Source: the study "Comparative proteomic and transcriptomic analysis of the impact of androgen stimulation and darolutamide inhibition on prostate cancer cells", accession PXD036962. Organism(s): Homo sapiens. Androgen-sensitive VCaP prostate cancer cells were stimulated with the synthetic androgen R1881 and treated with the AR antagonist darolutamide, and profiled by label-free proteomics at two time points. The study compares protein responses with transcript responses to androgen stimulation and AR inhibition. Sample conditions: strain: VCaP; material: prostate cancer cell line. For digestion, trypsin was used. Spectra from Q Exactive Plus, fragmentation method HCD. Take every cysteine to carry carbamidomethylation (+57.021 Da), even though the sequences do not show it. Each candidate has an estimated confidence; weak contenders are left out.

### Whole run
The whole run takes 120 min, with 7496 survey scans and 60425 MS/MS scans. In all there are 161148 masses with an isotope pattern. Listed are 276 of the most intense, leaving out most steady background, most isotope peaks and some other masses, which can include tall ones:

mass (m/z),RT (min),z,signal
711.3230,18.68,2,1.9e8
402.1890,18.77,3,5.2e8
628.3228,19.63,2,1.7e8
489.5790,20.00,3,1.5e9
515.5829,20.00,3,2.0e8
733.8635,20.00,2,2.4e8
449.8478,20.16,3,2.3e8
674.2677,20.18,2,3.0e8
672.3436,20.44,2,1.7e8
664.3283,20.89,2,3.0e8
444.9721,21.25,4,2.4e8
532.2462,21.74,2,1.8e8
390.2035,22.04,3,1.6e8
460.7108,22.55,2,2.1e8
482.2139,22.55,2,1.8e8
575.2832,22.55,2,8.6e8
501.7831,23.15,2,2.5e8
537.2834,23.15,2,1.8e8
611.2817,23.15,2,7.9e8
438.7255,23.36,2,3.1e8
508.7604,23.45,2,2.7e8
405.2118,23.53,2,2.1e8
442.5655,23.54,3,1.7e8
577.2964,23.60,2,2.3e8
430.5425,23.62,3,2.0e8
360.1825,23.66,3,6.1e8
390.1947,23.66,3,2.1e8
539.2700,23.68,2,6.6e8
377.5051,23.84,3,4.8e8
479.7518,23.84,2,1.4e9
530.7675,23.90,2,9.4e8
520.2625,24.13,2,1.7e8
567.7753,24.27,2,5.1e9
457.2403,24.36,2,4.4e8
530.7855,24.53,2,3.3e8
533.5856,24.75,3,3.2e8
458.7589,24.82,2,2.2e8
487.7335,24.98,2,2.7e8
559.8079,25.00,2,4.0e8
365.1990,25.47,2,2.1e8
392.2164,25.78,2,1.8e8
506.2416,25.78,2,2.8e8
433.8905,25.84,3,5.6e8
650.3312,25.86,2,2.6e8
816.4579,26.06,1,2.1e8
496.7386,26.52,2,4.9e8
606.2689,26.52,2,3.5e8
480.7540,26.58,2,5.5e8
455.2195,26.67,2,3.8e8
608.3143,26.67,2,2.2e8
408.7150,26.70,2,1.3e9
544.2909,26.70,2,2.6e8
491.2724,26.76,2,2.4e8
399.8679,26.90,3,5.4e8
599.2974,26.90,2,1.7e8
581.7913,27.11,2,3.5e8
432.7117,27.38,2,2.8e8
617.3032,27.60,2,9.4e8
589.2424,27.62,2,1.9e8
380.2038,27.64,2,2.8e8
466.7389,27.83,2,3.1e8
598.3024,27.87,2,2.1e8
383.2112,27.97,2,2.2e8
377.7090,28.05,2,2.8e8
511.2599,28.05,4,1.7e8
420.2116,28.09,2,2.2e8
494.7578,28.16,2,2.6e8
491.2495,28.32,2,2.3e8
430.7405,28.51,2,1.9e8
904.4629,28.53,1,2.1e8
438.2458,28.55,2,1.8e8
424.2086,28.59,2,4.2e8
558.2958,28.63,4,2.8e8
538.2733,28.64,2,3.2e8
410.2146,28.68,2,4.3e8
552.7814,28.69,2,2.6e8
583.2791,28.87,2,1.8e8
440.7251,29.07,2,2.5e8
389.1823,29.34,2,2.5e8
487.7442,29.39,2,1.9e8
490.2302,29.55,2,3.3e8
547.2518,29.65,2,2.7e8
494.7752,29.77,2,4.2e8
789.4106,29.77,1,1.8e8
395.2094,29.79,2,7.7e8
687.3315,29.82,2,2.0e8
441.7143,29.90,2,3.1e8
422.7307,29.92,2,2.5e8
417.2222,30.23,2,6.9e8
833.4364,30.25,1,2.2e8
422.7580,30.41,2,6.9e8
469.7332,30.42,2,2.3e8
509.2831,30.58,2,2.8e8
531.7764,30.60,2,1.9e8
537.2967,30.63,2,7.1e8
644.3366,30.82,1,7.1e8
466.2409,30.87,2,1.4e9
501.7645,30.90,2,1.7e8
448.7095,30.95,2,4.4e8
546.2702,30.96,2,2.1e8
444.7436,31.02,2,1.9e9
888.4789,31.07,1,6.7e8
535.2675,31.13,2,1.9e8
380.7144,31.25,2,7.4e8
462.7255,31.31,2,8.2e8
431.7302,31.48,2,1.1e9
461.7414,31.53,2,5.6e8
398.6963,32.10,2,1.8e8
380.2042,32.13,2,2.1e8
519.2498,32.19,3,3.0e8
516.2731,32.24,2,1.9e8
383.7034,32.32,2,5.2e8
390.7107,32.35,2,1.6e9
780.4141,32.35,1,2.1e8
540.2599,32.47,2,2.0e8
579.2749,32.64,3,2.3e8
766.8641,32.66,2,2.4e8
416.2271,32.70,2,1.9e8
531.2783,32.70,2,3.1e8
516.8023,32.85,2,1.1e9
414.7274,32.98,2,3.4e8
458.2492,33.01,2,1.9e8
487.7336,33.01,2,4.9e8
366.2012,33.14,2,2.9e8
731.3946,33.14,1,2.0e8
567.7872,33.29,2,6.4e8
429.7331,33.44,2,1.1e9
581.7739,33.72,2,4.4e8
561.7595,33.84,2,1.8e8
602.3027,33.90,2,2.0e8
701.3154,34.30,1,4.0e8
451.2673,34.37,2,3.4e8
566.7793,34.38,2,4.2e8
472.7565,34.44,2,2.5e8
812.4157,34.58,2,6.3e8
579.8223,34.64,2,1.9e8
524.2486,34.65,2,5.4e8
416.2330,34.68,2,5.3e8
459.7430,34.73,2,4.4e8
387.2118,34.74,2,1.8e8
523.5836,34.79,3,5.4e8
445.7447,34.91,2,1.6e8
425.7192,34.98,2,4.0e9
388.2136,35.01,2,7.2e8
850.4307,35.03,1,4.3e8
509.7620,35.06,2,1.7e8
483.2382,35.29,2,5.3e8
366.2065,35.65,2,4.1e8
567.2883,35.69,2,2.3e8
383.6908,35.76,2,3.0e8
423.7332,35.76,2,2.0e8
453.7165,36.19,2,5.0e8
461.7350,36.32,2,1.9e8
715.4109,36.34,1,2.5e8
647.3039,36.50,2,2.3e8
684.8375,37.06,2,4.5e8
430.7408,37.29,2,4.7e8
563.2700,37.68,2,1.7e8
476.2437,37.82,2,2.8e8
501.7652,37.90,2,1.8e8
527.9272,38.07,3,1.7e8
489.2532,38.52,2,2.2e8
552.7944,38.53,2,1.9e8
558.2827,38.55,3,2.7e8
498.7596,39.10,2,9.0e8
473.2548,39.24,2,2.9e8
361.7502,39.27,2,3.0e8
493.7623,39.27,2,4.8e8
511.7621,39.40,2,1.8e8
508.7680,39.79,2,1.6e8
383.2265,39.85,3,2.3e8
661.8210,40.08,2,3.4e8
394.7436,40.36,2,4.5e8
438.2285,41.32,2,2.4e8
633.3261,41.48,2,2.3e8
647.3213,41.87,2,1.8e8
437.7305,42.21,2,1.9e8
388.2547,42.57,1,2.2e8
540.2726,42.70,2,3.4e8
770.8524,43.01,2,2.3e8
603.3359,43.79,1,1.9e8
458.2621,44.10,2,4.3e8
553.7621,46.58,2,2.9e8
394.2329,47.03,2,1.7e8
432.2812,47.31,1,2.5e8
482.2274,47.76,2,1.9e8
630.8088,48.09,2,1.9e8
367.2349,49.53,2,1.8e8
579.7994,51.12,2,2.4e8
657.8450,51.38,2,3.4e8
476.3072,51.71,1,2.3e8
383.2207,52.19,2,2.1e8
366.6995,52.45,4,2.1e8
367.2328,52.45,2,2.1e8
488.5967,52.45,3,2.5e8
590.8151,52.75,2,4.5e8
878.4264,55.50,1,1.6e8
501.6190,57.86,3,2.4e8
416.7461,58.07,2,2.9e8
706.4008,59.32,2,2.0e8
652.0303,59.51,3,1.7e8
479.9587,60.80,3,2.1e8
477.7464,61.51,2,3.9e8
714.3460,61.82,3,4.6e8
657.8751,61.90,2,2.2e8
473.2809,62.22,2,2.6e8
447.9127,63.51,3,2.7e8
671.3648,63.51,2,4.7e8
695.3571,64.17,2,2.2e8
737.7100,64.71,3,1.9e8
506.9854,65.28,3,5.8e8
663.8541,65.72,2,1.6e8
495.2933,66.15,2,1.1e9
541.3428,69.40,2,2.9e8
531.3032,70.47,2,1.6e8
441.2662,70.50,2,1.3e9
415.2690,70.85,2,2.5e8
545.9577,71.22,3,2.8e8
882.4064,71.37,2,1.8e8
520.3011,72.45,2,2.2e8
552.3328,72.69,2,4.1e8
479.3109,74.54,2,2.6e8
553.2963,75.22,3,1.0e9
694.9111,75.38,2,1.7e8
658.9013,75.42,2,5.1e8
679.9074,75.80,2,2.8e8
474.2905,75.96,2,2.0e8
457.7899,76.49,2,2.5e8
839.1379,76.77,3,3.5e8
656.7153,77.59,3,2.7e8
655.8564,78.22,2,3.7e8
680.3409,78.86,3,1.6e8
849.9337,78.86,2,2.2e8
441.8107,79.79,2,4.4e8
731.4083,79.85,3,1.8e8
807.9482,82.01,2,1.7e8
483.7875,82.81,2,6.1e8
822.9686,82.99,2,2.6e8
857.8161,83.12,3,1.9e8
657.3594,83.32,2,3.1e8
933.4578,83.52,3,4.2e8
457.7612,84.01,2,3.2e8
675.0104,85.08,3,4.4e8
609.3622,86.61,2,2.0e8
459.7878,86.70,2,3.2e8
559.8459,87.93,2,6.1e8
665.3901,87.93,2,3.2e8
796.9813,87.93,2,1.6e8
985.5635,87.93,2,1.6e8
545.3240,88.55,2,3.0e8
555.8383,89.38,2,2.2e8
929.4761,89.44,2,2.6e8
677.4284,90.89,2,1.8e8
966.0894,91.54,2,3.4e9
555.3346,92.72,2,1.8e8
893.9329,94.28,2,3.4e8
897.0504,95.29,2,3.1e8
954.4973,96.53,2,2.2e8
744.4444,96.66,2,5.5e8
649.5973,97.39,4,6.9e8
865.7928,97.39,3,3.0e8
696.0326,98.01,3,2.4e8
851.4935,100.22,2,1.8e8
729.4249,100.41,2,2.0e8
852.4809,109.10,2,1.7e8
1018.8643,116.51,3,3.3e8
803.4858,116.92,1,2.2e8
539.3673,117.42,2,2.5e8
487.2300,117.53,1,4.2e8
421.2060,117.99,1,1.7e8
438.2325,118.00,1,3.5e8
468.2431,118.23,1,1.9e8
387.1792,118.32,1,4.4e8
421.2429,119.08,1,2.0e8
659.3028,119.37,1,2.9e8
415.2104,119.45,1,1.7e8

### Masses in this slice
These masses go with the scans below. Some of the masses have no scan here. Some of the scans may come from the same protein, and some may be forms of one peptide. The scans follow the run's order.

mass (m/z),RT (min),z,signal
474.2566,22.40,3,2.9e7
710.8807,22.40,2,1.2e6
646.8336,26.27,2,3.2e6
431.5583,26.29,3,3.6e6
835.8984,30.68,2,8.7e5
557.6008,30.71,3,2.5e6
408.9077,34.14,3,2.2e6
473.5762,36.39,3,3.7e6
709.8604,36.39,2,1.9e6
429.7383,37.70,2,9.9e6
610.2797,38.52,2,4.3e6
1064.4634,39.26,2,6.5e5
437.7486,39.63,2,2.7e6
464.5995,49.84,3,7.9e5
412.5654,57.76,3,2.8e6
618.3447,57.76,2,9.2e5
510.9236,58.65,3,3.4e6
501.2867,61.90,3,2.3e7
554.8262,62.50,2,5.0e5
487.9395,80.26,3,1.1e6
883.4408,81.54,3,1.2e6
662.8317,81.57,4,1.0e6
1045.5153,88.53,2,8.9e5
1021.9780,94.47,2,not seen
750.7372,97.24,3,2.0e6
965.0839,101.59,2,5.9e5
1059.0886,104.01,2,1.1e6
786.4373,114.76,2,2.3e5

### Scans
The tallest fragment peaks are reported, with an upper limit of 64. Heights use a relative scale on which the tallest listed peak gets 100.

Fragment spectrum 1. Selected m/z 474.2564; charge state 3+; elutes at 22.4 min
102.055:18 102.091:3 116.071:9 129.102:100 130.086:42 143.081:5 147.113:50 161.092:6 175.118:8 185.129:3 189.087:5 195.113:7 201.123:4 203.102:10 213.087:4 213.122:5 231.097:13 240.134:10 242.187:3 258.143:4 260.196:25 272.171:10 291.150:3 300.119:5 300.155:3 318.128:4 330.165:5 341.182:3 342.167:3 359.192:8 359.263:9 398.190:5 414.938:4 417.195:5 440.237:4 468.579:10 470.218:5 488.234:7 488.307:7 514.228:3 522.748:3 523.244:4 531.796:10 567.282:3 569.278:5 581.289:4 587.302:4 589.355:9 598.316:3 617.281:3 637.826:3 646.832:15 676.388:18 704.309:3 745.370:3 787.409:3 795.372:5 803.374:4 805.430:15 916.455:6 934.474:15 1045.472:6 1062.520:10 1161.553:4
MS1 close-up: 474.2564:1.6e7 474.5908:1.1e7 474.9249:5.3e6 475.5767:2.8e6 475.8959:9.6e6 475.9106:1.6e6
Ion assignments:
147.113  y1
260.196  y2
359.263  y3
488.307  y4
589.355  y5
676.388  y6
805.430  y7
934.474  y8
646.832  y11++
359.192  b3
745.370  b6
1161.553  b10
581.289  b10++
637.826  b11++
129.102  y1-H2O
130.086  y1-NH3
242.187  y2-H2O
787.409  y7-H2O
916.455  y8-H2O
587.302  y10-H2O++
213.122  b2-NH3
341.182  b3-H2O
342.167  b3-NH3
598.316  b5-H2O
300.155  b5-NH3++
1045.472  b9-NH3
522.748  b9-H2O++
468.579  p-NH3+++
161.092  internal ST-CO
189.087  internal ST
203.102  internal TE-CO
213.087  internal TE-H2O
231.097  internal TE
240.134  internal EK-H2O
258.143  internal EK
300.119  internal EST-H2O
318.128  internal EST
330.165  internal TEV
417.195  internal STEV
488.234  internal TEKE
102.055  imm(E)
Peptide candidates:
1. KTEKEESTEVLK (prob. 99%)
From: Calpastatin (CAST, P20810)

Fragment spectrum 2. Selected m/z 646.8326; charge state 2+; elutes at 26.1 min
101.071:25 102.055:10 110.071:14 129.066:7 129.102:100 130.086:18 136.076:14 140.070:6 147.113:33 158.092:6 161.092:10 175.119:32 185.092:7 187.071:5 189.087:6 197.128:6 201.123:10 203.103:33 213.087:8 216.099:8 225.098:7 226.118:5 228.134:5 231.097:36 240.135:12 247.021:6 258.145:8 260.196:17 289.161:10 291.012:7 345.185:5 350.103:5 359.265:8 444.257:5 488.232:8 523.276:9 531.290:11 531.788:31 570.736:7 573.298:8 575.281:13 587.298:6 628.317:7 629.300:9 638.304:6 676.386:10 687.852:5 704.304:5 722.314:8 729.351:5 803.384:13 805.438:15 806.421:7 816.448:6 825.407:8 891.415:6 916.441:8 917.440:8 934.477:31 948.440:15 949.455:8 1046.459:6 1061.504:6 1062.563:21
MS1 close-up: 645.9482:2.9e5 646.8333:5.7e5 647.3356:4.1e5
Relative to scan 1, this peptide measures about 128.10 Da lighter. The peaks in common include scan 1's y1, y2, y3, y6, y7 and y8. Moved by the same mass: scan 1's b3 to 231.097 (b2 here).
Ion assignments:
147.113  y1
260.196  y2
359.265  y3
676.386  y6
805.438  y7
934.477  y8
1062.563  y9
531.788  y9++
231.097  b2
488.232  b4
704.304  b6
129.102  y1-H2O
130.086  y1-NH3
917.440  y8-NH3
523.276  y9-NH3++
587.298  y10-H2O++
213.087  b2-H2O
203.103  a2
102.055  imm(E)
Peptide candidates:
1. TEKEESTEVLK (prob. 99%)
From: Calpastatin (CAST, P20810)

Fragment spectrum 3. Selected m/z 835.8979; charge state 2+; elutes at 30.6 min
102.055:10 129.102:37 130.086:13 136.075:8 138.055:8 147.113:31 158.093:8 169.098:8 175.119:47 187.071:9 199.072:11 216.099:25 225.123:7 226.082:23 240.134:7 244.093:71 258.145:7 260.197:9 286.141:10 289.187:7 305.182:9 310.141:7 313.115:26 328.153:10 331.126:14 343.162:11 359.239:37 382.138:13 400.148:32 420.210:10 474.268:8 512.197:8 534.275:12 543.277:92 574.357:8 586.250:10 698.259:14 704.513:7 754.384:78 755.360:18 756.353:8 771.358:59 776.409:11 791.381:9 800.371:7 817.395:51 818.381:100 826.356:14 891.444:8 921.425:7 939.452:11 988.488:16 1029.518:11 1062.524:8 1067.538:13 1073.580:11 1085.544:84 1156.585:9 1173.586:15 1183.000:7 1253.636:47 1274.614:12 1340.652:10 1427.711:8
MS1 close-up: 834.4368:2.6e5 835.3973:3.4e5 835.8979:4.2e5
Ion assignments:
147.113  y1
260.197  y2
574.357  y5
776.409  y7
891.444  y8
988.488  y9
1085.544  y10
543.277  y10++
1156.585  y11
1253.636  y12
1340.652  y13
1427.711  y14
244.093  b2
331.126  b3
586.250  b6
129.102  y1-H2O
130.086  y1-NH3
1067.538  y10-H2O
534.275  y10-H2O++
226.082  b2-H2O
313.115  b3-H2O
400.148  b4-H2O
216.099  a2
169.098  internal PA
187.071  internal DA
310.141  internal PPD
343.162  internal SSPA
512.197  internal PPDSD
102.055  imm(E)
Peptide candidates:
1. NESSPAPPDSDADKLK (prob. 99%)
From: Nonsense-mediated mRNA decay factor SMG8 (SMG8, Q8ND04)

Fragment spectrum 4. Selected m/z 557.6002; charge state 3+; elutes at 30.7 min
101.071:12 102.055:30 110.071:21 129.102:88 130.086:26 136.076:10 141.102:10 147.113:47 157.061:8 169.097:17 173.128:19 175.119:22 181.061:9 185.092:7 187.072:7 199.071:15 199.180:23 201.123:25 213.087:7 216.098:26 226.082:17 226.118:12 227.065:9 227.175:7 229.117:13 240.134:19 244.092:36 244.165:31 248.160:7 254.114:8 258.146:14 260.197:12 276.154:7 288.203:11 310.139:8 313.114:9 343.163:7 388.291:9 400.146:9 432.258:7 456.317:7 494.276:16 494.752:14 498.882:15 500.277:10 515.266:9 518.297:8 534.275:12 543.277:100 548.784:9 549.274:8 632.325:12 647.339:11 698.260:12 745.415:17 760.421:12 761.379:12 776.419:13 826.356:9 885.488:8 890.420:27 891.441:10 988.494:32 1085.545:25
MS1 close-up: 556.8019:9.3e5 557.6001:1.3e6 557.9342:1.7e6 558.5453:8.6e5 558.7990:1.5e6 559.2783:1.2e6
Same neutral mass as scan 3, in a different charge state and at about the same time. Recurring here: that scan's b2, y1, y2, y7, y8, y9, y10 and y10++.
Ion assignments:
147.113  y1
260.197  y2
388.291  y3
776.419  y7
891.441  y8
988.494  y9
494.752  y9++
1085.545  y10
543.277  y10++
244.092  b2
129.102  y1-H2O
130.086  y1-NH3
534.275  y10-H2O++
226.082  b2-H2O
227.065  b2-NH3
313.114  b3-H2O
400.146  b4-H2O
216.098  a2
310.139  internal PPD
343.163  internal SSPA
102.055  imm(E)
Peptide candidates:
1. NESSPAPPDSDADKLK (prob. 99%)
From: Nonsense-mediated mRNA decay factor SMG8 (SMG8, Q8ND04)

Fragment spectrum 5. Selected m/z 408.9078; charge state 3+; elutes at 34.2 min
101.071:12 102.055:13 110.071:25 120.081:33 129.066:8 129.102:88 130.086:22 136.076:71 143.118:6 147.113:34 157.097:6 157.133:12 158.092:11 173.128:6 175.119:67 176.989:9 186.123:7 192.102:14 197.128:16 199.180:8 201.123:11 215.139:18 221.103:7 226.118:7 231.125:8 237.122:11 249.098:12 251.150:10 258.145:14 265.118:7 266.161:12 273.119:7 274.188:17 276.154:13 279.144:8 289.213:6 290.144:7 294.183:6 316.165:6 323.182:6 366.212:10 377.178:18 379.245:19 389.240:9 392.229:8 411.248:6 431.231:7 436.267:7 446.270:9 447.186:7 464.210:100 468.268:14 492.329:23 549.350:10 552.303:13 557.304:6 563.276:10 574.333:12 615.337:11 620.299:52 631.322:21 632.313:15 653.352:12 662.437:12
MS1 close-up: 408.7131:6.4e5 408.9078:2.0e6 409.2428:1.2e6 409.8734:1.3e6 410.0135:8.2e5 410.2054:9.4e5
Ion assignments:
175.119  y1
290.144  y2
377.178  y3
464.210  y4
563.276  y5
620.299  y6
266.161  b2
379.245  b3
492.329  b4
662.437  b6
158.092  y1-NH3
273.119  y2-NH3
447.186  y4-NH3
110.071  imm(H)
Peptide candidates:
1. KHLLIGVSSDR (prob. 99%)
From: ATP synthase F(1) complex subunit gamma, mitochondrial (ATP5F1C, P36542)

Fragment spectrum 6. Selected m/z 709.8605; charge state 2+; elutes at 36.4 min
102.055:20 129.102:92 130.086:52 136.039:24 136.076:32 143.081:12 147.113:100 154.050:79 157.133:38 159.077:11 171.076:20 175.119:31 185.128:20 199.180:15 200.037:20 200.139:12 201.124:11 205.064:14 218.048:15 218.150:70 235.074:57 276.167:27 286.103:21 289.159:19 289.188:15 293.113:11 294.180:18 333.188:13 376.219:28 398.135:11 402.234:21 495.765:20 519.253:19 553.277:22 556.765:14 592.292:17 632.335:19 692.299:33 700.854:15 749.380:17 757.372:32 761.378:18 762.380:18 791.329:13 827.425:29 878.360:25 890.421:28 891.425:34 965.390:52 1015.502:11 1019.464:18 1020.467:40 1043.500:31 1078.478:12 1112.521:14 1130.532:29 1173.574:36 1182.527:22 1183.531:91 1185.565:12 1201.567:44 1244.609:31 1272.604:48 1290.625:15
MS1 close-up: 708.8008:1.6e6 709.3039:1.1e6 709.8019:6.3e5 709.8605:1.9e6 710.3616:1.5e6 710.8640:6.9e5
Ion assignments:
147.113  y1
218.150  y2
289.188  y3
376.219  y4
592.292  y6
495.765  y9++
553.277  y10++
185.128  b2
827.425  b7
1043.500  b9
1130.532  b10
1201.567  b11
1272.604  b12
129.102  y1-H2O
130.086  y1-NH3
200.139  y2-H2O
201.124  y2-NH3
1112.521  b10-H2O
556.765  b10-H2O++
157.133  a2
1015.502  a9
1173.574  a11
1244.609  a12
700.854  p-H2O++
102.055  imm(E)
Peptide candidates:
1. ALEDRLESESAAK (prob. 99%)
From: Golgin subfamily A member 4 (GOLGA4, Q13439)
Likely also present: SM[+15.9949]YEEEINETR (2+, m/z 708.80): y1 175.119, b2 235.074, y2 276.167, b3 398.135, y4 519.253, y5 632.335, y6 761.378, y7 890.421, y8 1019.464, y9 1182.527

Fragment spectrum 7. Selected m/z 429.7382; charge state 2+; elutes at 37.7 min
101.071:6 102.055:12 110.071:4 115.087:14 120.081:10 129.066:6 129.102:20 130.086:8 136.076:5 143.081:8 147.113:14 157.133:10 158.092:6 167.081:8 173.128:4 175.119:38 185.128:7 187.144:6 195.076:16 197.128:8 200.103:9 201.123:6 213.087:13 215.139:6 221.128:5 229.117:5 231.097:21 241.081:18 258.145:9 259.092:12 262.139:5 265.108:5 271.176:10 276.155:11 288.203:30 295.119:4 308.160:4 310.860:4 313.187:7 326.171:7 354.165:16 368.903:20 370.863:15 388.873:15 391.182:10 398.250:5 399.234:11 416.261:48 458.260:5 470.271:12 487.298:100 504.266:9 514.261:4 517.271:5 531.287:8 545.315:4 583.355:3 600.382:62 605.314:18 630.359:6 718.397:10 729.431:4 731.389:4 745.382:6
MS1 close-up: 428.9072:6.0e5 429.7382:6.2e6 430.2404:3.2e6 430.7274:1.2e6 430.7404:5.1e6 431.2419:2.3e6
Ion assignments:
175.119  y1
288.203  y2
416.261  y3
487.298  y4
600.382  y5
729.431  y6
259.092  b2
158.092  y1-NH3
271.176  y2-NH3
398.250  y3-H2O
399.234  y3-NH3
470.271  y4-NH3
583.355  y5-NH3
241.081  b2-H2O
354.165  b3-H2O
102.055  a1
231.097  a2
157.133  internal IA-CO
185.128  internal IA
200.103  internal AQ
313.187  internal IAQ
101.071  imm(Q)
Peptide candidates:
1. EEIAQLR (prob. 60%)
2. EELAQIR (prob. 30%)
3. EELAQLR (prob. 5%)
Mass alone cannot separate the I and L versions.
From: Golgin subfamily A member 4 (GOLGA4, Q13439) (or a close relative)

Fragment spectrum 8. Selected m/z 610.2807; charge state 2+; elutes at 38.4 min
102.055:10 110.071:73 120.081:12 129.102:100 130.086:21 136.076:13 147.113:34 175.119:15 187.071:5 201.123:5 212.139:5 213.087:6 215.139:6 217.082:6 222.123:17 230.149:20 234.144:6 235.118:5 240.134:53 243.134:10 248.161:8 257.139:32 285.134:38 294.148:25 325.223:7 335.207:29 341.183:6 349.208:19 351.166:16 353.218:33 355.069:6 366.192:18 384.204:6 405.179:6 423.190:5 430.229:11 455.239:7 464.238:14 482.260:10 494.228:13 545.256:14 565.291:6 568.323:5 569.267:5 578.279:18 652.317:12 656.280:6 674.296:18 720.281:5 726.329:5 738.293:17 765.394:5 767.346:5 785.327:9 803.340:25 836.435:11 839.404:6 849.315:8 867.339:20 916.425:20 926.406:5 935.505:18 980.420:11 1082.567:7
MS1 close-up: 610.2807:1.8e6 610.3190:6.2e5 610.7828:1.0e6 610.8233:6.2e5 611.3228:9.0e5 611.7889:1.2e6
Ion assignments:
147.113  y1
294.148  y2
423.190  y3
494.228  y4
738.293  y6
867.339  y7
980.420  y8
240.134  b2
353.218  b3
482.260  b4
726.329  b6
926.406  b8
129.102  y1-H2O
130.086  y1-NH3
230.149  y2-CH4SO
405.179  y3-H2O
430.229  y4-CH4SO
545.256  y5-CH4SO
674.296  y6-CH4SO
720.281  y6-H2O
803.340  y7-CH4SO
916.425  y8-CH4SO
222.123  b2-H2O
335.207  b3-H2O
212.139  a2
325.223  a3
578.279  p-CH4SO++
102.055  imm(E)
Peptide candidates:
1. [-17.0265]-QKLEEDAEM[+15.9949]K (prob. 99%)
From: Lupus La protein (SSB, P05455)

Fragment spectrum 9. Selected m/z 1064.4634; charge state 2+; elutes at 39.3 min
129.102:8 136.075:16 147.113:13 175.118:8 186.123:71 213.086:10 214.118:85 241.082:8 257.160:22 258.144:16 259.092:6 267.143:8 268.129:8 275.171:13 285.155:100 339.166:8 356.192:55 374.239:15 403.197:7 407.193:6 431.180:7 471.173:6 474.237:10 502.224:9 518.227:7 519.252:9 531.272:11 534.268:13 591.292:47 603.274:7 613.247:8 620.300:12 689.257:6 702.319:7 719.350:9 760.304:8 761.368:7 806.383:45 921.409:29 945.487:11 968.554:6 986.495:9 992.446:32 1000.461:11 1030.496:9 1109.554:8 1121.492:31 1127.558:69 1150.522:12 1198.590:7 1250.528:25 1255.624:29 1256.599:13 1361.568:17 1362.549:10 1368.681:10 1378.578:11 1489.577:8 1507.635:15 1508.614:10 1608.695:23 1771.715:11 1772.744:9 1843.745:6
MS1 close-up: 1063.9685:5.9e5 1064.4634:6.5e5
Ion assignments:
147.113  y1
275.171  y2
374.239  y3
534.268  y4
591.292  y5
719.350  y6
806.383  y7
921.409  y8
992.446  y9
1121.492  y10
1250.528  y11
1378.578  y12
1507.635  y13
1608.695  y14
214.118  b2
285.155  b3
356.192  b4
519.252  b5
620.300  b6
129.102  y1-H2O
258.144  y2-NH3
702.319  y6-NH3
1361.568  y12-NH3
267.143  b3-H2O
268.129  b3-NH3
339.166  b4-NH3
502.224  b5-NH3
603.274  b6-NH3
186.123  a2
257.160  a3
241.082  internal EE-H2O
259.092  internal EE
407.193  internal AAYT
136.075  imm(Y)
Peptide candidates:
1. NVAAYTEQEEADSQGCVQK at M+1 (prob. 90%)
From: Golgin subfamily A member 4 (GOLGA4, Q13439)

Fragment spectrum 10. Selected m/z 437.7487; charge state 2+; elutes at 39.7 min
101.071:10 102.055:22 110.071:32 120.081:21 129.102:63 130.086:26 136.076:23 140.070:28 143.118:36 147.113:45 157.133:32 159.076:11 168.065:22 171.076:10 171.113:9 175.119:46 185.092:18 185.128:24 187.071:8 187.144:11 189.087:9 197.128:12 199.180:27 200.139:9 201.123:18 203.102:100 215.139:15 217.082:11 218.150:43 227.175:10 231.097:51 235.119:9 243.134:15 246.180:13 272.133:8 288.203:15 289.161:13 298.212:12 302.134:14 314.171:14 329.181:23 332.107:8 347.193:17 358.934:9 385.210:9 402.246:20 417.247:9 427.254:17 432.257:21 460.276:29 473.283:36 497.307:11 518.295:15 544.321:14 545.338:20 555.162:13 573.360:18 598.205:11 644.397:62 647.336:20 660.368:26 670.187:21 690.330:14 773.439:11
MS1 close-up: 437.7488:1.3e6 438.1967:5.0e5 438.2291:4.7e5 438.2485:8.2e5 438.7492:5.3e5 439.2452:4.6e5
Ion assignments:
147.113  y1
218.150  y2
347.193  y3
460.276  y4
573.360  y5
644.397  y6
773.439  y7
231.097  b2
302.134  b3
129.102  y1-H2O
130.086  y1-NH3
200.139  y2-H2O
201.123  y2-NH3
329.181  y3-H2O
203.102  a2
298.212  internal ALL
314.171  internal EAL
427.254  internal EALL
102.055  imm(E)
Peptide candidates:
1. TEALLEAK (prob. 99%)
From: Golgin subfamily A member 4 (GOLGA4, Q13439)
Likely also present: TDDLGSLR (2+, m/z 438.73): y1 175.119, b2 217.082, y2 288.203, b3 332.107, y4 432.257, y5 545.338, y6 660.368

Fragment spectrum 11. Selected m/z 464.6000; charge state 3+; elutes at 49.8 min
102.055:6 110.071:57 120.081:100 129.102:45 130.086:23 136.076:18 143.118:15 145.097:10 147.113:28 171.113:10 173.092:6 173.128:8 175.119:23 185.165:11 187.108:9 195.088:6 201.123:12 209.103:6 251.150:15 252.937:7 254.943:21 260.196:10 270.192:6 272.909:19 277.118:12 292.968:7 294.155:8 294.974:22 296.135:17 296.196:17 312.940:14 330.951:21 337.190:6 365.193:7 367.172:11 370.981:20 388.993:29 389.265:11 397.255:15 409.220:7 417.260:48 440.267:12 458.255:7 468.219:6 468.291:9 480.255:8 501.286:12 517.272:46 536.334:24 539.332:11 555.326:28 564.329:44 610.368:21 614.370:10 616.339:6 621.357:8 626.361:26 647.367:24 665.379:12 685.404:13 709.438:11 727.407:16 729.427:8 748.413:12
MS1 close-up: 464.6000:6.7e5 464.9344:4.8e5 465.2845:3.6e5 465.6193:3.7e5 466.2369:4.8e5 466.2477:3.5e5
Ion assignments:
147.113  y1
260.196  y2
397.255  y3
468.291  y4
555.326  y5
626.361  y6
727.407  y7
270.192  b2
417.260  b3
564.329  b4
665.379  b5
129.102  y1-H2O
130.086  y1-NH3
647.367  b5-H2O
748.413  b6-H2O
389.265  a3
536.334  a4
145.097  internal TA-CO
173.092  internal TA
209.103  internal AH
251.150  internal HL
296.135  internal SAH
367.172  internal ASAH
409.220  internal SAHL
110.071  imm(H)
120.081  imm(F)
Peptide candidates:
1. RLFFTTASAHLK (prob. 99%)
From: DmX-like protein 1 (DMXL1, Q9Y485)
Likely also present: KVLCLAVAVGHVK (3+, m/z 465.29): b4 501.286, y5 539.332, y6 610.368, b5 614.370, b6 685.404, y7 709.438

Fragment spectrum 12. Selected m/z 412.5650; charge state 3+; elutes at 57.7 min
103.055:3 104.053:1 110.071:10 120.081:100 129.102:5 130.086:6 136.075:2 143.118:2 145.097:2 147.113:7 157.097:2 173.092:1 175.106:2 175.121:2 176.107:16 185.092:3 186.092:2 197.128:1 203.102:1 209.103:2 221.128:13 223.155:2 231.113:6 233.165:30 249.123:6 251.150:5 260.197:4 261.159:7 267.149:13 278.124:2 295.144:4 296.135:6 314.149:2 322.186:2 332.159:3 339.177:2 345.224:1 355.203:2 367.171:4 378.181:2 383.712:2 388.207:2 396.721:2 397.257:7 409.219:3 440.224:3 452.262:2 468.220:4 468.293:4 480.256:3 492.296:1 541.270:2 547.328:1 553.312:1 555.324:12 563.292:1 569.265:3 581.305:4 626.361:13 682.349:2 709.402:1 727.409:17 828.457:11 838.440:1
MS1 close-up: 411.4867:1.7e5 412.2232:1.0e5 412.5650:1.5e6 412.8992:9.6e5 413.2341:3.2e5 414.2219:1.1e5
Relative to scan 11, this peptide measures about 156.11 Da lighter. The peaks in common include that scan's y1, y2, y3, y4, y5, y6 and y7. Shifted by that mass: scan 11's b3 to 261.159 (b2 here).
Ion assignments:
147.113  y1
260.197  y2
397.257  y3
468.293  y4
555.324  y5
626.361  y6
727.409  y7
828.457  y8
261.159  b2
129.102  y1-H2O
130.086  y1-NH3
709.402  y7-H2O
355.203  y7-H2O++
233.165  a2
145.097  internal TA-CO
173.092  internal TA
175.106  internal TT-CO
185.092  internal TT-H2O
203.102  internal TT
209.103  internal AH
221.128  internal FT-CO
223.155  internal HL-CO
231.113  internal FT-H2O
249.123  internal FT
251.150  internal HL
267.149  internal FF-CO
278.124  internal SAH-H2O
295.144  internal FF
296.135  internal SAH
322.186  internal AHL
367.171  internal ASAH
409.219  internal SAHL
110.071  imm(H)
120.081  imm(F)
Peptide candidates:
1. LFFTTASAHLK (prob. 99%)
From: DmX-like protein 1 (DMXL1, Q9Y485)

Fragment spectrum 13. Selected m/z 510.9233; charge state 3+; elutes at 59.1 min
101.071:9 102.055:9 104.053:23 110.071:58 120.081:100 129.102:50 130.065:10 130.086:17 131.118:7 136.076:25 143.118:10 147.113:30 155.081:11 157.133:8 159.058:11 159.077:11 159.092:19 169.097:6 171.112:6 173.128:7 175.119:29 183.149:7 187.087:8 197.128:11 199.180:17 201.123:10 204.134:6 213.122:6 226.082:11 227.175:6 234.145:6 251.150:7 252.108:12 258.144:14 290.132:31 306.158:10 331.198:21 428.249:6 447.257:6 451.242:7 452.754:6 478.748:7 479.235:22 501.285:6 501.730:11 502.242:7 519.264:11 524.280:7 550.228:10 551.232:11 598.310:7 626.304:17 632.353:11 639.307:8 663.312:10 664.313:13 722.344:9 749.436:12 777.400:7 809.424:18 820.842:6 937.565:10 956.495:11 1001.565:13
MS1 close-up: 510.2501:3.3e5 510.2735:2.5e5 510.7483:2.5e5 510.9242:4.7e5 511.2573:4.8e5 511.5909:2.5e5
Ion assignments:
147.113  y1
234.145  y2
331.198  y3
809.424  y9
956.495  y10
478.748  y10++
722.344  b6
129.102  y1-H2O
130.086  y1-NH3
598.310  y13-H2O++
290.132  a2
258.144  internal SAV
104.053  imm(M)
110.071  imm(H)
120.081  imm(F)
159.092  imm(W)
Peptide candidates:
1. MWSAVFGGGAHVPSK (prob. 90%)
From: DmX-like protein 1 (DMXL1, Q9Y485)

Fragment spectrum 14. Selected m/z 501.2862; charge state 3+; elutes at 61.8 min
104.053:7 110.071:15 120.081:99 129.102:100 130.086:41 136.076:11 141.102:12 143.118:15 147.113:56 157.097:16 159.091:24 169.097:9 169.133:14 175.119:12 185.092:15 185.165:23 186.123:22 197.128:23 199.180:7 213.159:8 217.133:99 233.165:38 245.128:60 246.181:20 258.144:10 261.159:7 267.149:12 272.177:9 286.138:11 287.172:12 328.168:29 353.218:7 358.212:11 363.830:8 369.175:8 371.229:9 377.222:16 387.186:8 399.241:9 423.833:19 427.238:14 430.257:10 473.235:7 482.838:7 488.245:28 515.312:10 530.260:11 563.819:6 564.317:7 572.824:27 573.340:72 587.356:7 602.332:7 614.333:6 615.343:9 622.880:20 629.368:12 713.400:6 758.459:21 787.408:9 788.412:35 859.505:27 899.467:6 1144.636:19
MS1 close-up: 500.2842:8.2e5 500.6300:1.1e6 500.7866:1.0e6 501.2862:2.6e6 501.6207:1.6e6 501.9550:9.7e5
Ion assignments:
147.113  y1
573.340  y5
287.172  y5++
859.505  y8
430.257  y8++
530.260  b4
614.333  b11++
129.102  y1-H2O
130.086  y1-NH3
258.144  y2-NH3
427.238  internal AARQ
159.091  imm(W)
Peptide candidates:
1. WTELLSKAAARQK (prob. 55%)
From: Microtubule-actin cross-linking factor 1, isoforms 1/2/3/4/5 (MACF1, Q9UPN3), if the peptide is right

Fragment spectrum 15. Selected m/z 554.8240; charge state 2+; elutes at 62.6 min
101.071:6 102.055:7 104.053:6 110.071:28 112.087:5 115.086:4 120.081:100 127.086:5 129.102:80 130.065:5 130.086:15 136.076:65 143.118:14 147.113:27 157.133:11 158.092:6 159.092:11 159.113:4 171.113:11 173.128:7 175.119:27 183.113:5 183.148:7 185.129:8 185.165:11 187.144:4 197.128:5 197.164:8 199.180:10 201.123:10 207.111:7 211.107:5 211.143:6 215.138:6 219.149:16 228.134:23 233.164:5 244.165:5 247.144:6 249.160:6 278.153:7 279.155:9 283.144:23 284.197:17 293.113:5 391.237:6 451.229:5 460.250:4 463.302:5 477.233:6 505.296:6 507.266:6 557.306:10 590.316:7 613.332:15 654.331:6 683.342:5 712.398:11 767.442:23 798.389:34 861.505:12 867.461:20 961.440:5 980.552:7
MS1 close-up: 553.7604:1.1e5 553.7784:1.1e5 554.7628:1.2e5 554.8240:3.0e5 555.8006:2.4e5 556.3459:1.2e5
Ion assignments:
147.113  y1
278.153  y2
391.237  y3
683.342  y5
867.461  y7
980.552  y8
129.102  y1-H2O
130.086  y1-NH3
102.055  imm(E)
104.053  imm(M)
136.076  imm(Y)
Peptide candidates:
1. KIALYELMK (prob. 99%)
From: CLIP-associating protein 2 (CLASP2, O75122)

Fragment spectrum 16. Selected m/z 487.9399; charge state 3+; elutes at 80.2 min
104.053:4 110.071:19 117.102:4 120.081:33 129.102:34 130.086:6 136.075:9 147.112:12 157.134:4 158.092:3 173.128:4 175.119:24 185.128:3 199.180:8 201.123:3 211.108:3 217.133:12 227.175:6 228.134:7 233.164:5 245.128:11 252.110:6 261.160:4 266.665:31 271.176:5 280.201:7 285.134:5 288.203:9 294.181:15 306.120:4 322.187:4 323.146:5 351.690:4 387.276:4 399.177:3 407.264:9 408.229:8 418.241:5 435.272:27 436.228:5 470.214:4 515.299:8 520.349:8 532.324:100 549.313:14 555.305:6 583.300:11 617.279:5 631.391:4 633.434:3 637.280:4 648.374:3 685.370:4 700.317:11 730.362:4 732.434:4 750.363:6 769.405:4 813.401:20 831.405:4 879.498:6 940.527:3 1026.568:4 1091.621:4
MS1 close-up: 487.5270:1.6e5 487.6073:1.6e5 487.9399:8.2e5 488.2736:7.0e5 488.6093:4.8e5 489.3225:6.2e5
Ion assignments:
175.119  y1
288.203  y2
435.272  y3
532.324  y4
266.665  y4++
631.391  y5
732.434  y6
879.498  y7
1026.568  y8
185.128  b2
436.228  b4
583.300  b5
730.362  b6
831.405  b7
158.092  y1-NH3
418.241  y3-NH3
515.299  y4-NH3
813.401  b7-H2O
157.134  a2
271.176  a3
555.305  a5
173.128  internal TV-CO
201.123  internal TV
217.133  internal PF-CO
233.164  internal FL-CO
245.128  internal PF
252.110  internal NH
261.160  internal FL
285.134  internal HF
323.146  internal ANH
399.177  internal NHF
470.214  internal ANHF
110.071  imm(H)
120.081  imm(F)
Peptide candidates:
1. IANHFFTVPFLR (prob. 99%)
From: UDP-N-acetylhexosamine pyrophosphorylase (UAP1, Q16222)

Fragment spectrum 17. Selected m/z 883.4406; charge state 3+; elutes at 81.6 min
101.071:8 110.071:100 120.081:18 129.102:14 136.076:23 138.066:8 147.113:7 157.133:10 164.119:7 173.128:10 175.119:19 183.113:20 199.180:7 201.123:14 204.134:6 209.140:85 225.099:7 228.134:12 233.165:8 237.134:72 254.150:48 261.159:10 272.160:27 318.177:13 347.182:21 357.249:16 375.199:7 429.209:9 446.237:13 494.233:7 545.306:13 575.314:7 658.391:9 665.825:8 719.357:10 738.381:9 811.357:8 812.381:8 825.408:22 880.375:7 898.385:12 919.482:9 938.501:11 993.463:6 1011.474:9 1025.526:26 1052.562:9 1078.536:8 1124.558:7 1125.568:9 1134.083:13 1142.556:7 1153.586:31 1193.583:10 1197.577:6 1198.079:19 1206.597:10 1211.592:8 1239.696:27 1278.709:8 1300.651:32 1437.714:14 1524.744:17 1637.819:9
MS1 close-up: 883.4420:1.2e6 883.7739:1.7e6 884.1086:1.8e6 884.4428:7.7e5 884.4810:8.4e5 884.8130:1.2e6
Ion assignments:
175.119  y1
375.199  y3
575.314  y5
738.381  y6
825.408  y7
938.501  y8
1025.526  y9
1153.586  y10
1300.651  y11
1437.714  y12
719.357  y12++
1524.744  y13
1637.819  y14
919.482  y16++
1142.556  y20++
1206.597  y21++
237.134  b2
494.233  b4
811.357  b7
898.385  b8
1011.474  b9
1124.558  b10
1211.592  b11
812.381  b14++
1197.577  y21-H2O++
1198.079  y21-NH3++
347.182  b3-H2O
880.375  b8-H2O
993.463  b9-H2O
1193.583  b11-H2O
665.825  b12-H2O++
209.140  a2
173.128  internal SI-CO
183.113  internal SI-H2O
201.123  internal SI
225.099  internal SH
228.134  internal VQ
254.150  internal SLA-H2O
272.160  internal SLA
101.071  imm(Q)
110.071  imm(H)
120.081  imm(F)
136.076  imm(Y)
1125.568  b10 isotope
Peptide candidates:
1. HVQETTDSILSHFQSLSYSLAER (prob. 99%)
From: Microtubule-actin cross-linking factor 1, isoforms 1/2/3/4/5 (MACF1, Q9UPN3)

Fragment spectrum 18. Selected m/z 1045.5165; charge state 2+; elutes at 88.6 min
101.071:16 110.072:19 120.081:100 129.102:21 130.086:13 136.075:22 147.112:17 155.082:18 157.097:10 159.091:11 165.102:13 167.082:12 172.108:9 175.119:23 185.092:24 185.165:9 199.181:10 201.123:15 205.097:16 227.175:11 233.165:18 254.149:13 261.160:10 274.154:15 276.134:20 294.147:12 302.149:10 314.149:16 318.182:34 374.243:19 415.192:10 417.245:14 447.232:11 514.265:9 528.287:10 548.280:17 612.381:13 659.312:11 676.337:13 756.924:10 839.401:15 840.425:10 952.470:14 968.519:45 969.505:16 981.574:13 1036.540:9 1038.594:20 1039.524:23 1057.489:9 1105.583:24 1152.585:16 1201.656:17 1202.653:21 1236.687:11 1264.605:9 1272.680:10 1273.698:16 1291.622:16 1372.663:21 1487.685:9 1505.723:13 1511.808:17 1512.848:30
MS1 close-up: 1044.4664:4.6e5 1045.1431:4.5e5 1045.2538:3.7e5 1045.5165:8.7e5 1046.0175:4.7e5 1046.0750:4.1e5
Ion assignments:
147.112  y1
447.232  y3
548.280  y4
676.337  y5
839.401  y6
952.470  y7
1039.524  y8
1152.585  y9
1372.663  y11
1487.685  y12
205.097  b2
318.182  b3
417.245  b4
129.102  y1-H2O
130.086  y1-NH3
659.312  y5-NH3
514.265  b5-H2O
101.071  imm(Q)
120.081  imm(F)
136.075  imm(Y)
159.091  imm(W)
Peptide candidates:
1. FGIVDADGYLSLYQTNWK (prob. 99%)
From: DmX-like protein 1 (DMXL1, Q9Y485)

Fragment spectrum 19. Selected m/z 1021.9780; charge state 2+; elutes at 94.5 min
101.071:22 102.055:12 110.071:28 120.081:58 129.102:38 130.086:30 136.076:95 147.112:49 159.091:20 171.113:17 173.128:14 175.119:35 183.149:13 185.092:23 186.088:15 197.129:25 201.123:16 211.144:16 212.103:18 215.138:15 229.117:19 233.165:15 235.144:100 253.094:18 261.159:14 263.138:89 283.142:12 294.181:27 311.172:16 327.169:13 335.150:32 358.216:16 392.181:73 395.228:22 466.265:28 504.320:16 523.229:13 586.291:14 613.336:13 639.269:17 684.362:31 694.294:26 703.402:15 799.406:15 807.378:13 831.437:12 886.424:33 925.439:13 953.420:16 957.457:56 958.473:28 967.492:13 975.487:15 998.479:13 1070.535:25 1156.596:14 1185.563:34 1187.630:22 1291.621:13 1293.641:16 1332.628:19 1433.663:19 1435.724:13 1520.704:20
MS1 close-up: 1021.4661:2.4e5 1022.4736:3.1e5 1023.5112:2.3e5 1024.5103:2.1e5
Ion assignments:
147.112  y1
294.181  y2
395.228  y3
466.265  y4
613.336  y5
684.362  y6
799.406  y7
886.424  y8
957.457  y9
1070.535  y10
1185.563  y11
1332.628  y12
1520.704  y14
263.138  b2
392.181  b3
523.229  b4
129.102  y1-H2O
130.086  y1-NH3
235.144  a2
201.123  internal VE-CO
229.117  internal VE
102.055  imm(E)
120.081  imm(F)
136.076  imm(Y)
Peptide candidates:
1. YVEMSTFDIASDAFATFK (prob. 99%)
From: Calcium-binding protein 39 (CAB39, Q9Y376)

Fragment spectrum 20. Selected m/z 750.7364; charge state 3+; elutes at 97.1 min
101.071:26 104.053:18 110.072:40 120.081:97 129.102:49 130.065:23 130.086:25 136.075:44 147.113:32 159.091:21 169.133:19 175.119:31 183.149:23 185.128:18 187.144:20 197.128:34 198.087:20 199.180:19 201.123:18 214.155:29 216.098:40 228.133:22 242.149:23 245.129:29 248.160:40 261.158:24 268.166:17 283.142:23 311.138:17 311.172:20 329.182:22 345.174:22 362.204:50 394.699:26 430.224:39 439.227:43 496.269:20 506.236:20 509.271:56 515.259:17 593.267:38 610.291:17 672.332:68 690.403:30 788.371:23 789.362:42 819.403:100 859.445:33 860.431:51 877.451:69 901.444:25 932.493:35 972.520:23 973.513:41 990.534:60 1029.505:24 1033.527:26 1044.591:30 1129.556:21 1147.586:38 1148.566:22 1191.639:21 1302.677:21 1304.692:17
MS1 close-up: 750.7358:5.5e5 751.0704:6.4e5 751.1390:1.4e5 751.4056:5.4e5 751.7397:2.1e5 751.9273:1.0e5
Ion assignments:
147.113  y1
248.160  y2
362.204  y3
509.271  y4
672.332  y5
819.403  y6
932.493  y7
1033.527  y8
1147.586  y9
242.149  b2
610.291  b6
877.451  b9
439.227  b9++
990.534  b10
129.102  y1-H2O
130.086  y1-NH3
345.174  y3-NH3
1129.556  y9-H2O
506.236  b5-NH3
593.267  b6-NH3
859.445  b9-H2O
860.431  b9-NH3
430.224  b9-H2O++
972.520  b10-H2O
973.513  b10-NH3
101.071  a1
214.155  a2
169.133  internal PV-CO
185.128  internal AL
197.128  internal PV
198.087  internal NT-H2O
216.098  internal NT
228.133  internal LN
261.158  internal LF
268.166  internal PVA
283.142  internal FY-CO
311.138  internal FY
311.172  internal LNT-H2O
329.182  internal LNT
110.072  imm(H)
120.081  imm(F)
136.075  imm(Y)
Peptide candidates:
1. QLGSHSPVALLNTLFYFNTK (prob. 99%)
From: Zinc finger MYM-type protein 2 (ZMYM2, Q9UBW7)

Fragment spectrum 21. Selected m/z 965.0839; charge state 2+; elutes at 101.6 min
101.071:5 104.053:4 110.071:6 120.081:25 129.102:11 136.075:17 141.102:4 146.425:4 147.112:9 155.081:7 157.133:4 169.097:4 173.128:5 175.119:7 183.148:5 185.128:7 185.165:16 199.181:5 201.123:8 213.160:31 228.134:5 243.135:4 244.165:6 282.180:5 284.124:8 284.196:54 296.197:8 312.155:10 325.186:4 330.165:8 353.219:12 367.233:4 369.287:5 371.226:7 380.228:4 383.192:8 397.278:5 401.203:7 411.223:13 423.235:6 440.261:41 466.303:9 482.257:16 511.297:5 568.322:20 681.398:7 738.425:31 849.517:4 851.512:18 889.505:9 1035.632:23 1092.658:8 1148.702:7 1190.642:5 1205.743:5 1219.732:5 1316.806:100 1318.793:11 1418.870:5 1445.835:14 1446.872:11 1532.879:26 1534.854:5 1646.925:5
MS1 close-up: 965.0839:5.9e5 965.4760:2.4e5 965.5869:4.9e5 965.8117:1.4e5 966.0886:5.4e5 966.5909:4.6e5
Ion assignments:
175.119  y1
440.261  y4
511.297  y5
568.322  y6
681.398  y7
738.425  y8
851.512  y9
1035.632  y11
1148.702  y12
1219.732  y13
1316.806  y14
1445.835  y15
1532.879  y16
213.160  b2
284.196  b3
397.278  b4
1418.870  b15
423.235  y4-NH3
466.303  b5-H2O
185.165  a2
369.287  a4
141.102  internal PA-CO
157.133  internal AL-CO
169.097  internal PA
173.128  internal LS-CO
185.128  internal AL
201.123  internal LS
228.134  internal GLG
282.180  internal PAL
312.155  internal LSE-H2O
330.165  internal LSE
353.219  internal PALA
371.226  internal VALS
401.203  internal ALSE
411.223  internal EPAL
Peptide candidates:
1. LVALSEPALALLGLGAPPAR (prob. 99%)
From: Protein adenylyltransferase SelO, mitochondrial (SELENOO, Q9BVL4)

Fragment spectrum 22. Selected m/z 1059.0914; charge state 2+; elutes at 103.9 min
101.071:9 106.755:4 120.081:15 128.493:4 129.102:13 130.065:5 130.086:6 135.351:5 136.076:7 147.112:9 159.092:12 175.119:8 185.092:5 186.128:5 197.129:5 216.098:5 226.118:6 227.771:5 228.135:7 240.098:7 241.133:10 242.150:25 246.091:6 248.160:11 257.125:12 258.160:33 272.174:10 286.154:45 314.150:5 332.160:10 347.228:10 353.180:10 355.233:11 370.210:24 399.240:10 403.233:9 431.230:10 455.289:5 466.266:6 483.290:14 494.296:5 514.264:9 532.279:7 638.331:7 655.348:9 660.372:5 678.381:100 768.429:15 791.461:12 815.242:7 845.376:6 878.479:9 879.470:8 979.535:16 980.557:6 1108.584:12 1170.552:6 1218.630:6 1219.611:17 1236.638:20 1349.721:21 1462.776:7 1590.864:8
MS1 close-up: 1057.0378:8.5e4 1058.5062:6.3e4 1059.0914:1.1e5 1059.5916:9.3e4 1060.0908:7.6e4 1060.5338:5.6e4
Ion assignments:
147.112  y1
248.160  y2
347.228  y3
494.296  y4
678.381  y6
791.461  y7
979.535  y9
1108.584  y10
1236.638  y11
1349.721  y12
1590.864  y14
286.154  b2
399.240  b3
655.348  b5
768.429  b6
129.102  y1-H2O
130.086  y1-NH3
660.372  y6-H2O
1218.630  y11-H2O
1219.611  y11-NH3
638.331  b5-NH3
258.160  a2
185.092  internal PS
242.150  internal LQ
257.125  internal QQ
314.150  internal PSF-H2O
332.160  internal PSF
355.233  internal QLI
370.210  internal LQQ
431.230  internal PSFV
483.290  internal LQQL
101.071  imm(Q)
120.081  imm(F)
159.092  imm(W)
Peptide candidates:
1. WVLQQLIQETSLPSFVTK (prob. 99%)
From: Protein prenyltransferase alpha subunit repeat-containing protein 1 (PTAR1, Q7Z6K3)

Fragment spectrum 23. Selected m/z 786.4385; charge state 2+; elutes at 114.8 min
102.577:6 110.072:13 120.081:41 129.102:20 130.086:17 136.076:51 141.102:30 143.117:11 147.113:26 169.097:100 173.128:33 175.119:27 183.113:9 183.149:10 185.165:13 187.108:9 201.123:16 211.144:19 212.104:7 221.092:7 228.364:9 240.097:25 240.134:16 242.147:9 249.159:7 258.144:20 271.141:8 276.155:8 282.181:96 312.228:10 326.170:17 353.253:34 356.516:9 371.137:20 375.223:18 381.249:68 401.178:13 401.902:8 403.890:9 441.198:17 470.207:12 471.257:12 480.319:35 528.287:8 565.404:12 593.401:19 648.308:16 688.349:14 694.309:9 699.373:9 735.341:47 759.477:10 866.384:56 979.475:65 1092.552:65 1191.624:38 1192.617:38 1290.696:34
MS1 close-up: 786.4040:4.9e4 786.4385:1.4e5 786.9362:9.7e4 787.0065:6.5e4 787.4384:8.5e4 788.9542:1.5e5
Ion assignments:
175.119  y1
648.308  y5
735.341  y6
866.384  y7
979.475  y8
1092.552  y9
1191.624  y10
1290.696  y11
169.097  b2
282.181  b3
381.249  b4
480.319  b5
593.401  b6
401.178  y3-NH3
141.102  a2
353.253  a4
565.404  a6
312.228  internal IVV
1192.617  y10 isotope
Peptide candidates:
1. PAIVVLLMSMVNER (prob. 99%)
From: General vesicular transport factor p115 (USO1, O60763)

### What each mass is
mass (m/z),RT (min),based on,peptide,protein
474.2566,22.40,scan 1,KTEKEESTEVLK,CAST
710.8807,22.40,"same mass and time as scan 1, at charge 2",KTEKEESTEVLK,CAST
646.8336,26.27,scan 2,TEKEESTEVLK,CAST
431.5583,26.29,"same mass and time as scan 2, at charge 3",TEKEESTEVLK,CAST
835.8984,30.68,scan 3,NESSPAPPDSDADKLK,SMG8
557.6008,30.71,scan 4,NESSPAPPDSDADKLK,SMG8
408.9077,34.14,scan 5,KHLLIGVSSDR,ATP5F1C
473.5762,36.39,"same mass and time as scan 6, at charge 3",ALEDRLESESAAK,GOLGA4
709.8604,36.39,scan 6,ALEDRLESESAAK,GOLGA4
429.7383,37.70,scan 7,EEIAQLR (I or L uncertain),GOLGA4 (or a close relative)
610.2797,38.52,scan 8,[-17.0265]-QKLEEDAEM[+15.9949]K,SSB
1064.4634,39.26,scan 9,NVAAYTEQEEADSQGCVQK at M+1,GOLGA4
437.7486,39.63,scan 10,TEALLEAK,GOLGA4
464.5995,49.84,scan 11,RLFFTTASAHLK,DMXL1
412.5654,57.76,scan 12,LFFTTASAHLK,DMXL1
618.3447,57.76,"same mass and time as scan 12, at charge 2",LFFTTASAHLK,DMXL1
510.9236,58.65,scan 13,MWSAVFGGGAHVPSK,DMXL1
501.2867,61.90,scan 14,WTELLSKAAARQK (uncertain),"MACF1, if the peptide is right"
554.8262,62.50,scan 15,KIALYELMK,CLASP2
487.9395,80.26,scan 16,IANHFFTVPFLR,UAP1
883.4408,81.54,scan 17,HVQETTDSILSHFQSLSYSLAER,MACF1
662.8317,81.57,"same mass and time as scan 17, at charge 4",HVQETTDSILSHFQSLSYSLAER,MACF1
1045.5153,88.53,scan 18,FGIVDADGYLSLYQTNWK,DMXL1
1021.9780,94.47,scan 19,YVEMSTFDIASDAFATFK,CAB39
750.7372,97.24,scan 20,QLGSHSPVALLNTLFYFNTK,ZMYM2
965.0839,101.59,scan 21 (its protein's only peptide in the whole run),LVALSEPALALLGLGAPPAR,SELENOO (rests on one peptide)
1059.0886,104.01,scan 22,WVLQQLIQETSLPSFVTK,PTAR1
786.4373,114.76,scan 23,PAIVVLLMSMVNER,USO1

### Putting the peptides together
- Scans 1 and 2: 2 peptides of Calpastatin (CAST, P20810). These scans cover residues 250-261 of its 708 residues.
- Scans 6, 7, 9 and 10: 4 peptides of Golgin subfamily A member 4 (GOLGA4, Q13439). These scans cover residues 382-388, 1224-1231, 1624-1636 and 1714-1732 of its 2230 residues. 1 of the peptides could also come from a close relative.
- Scans 11, 12, 13 and 18: 4 peptides of DmX-like protein 1 (DMXL1, Q9Y485). These scans cover residues 1856-1867, 2355-2369 and 2802-2819 of its 3027 residues.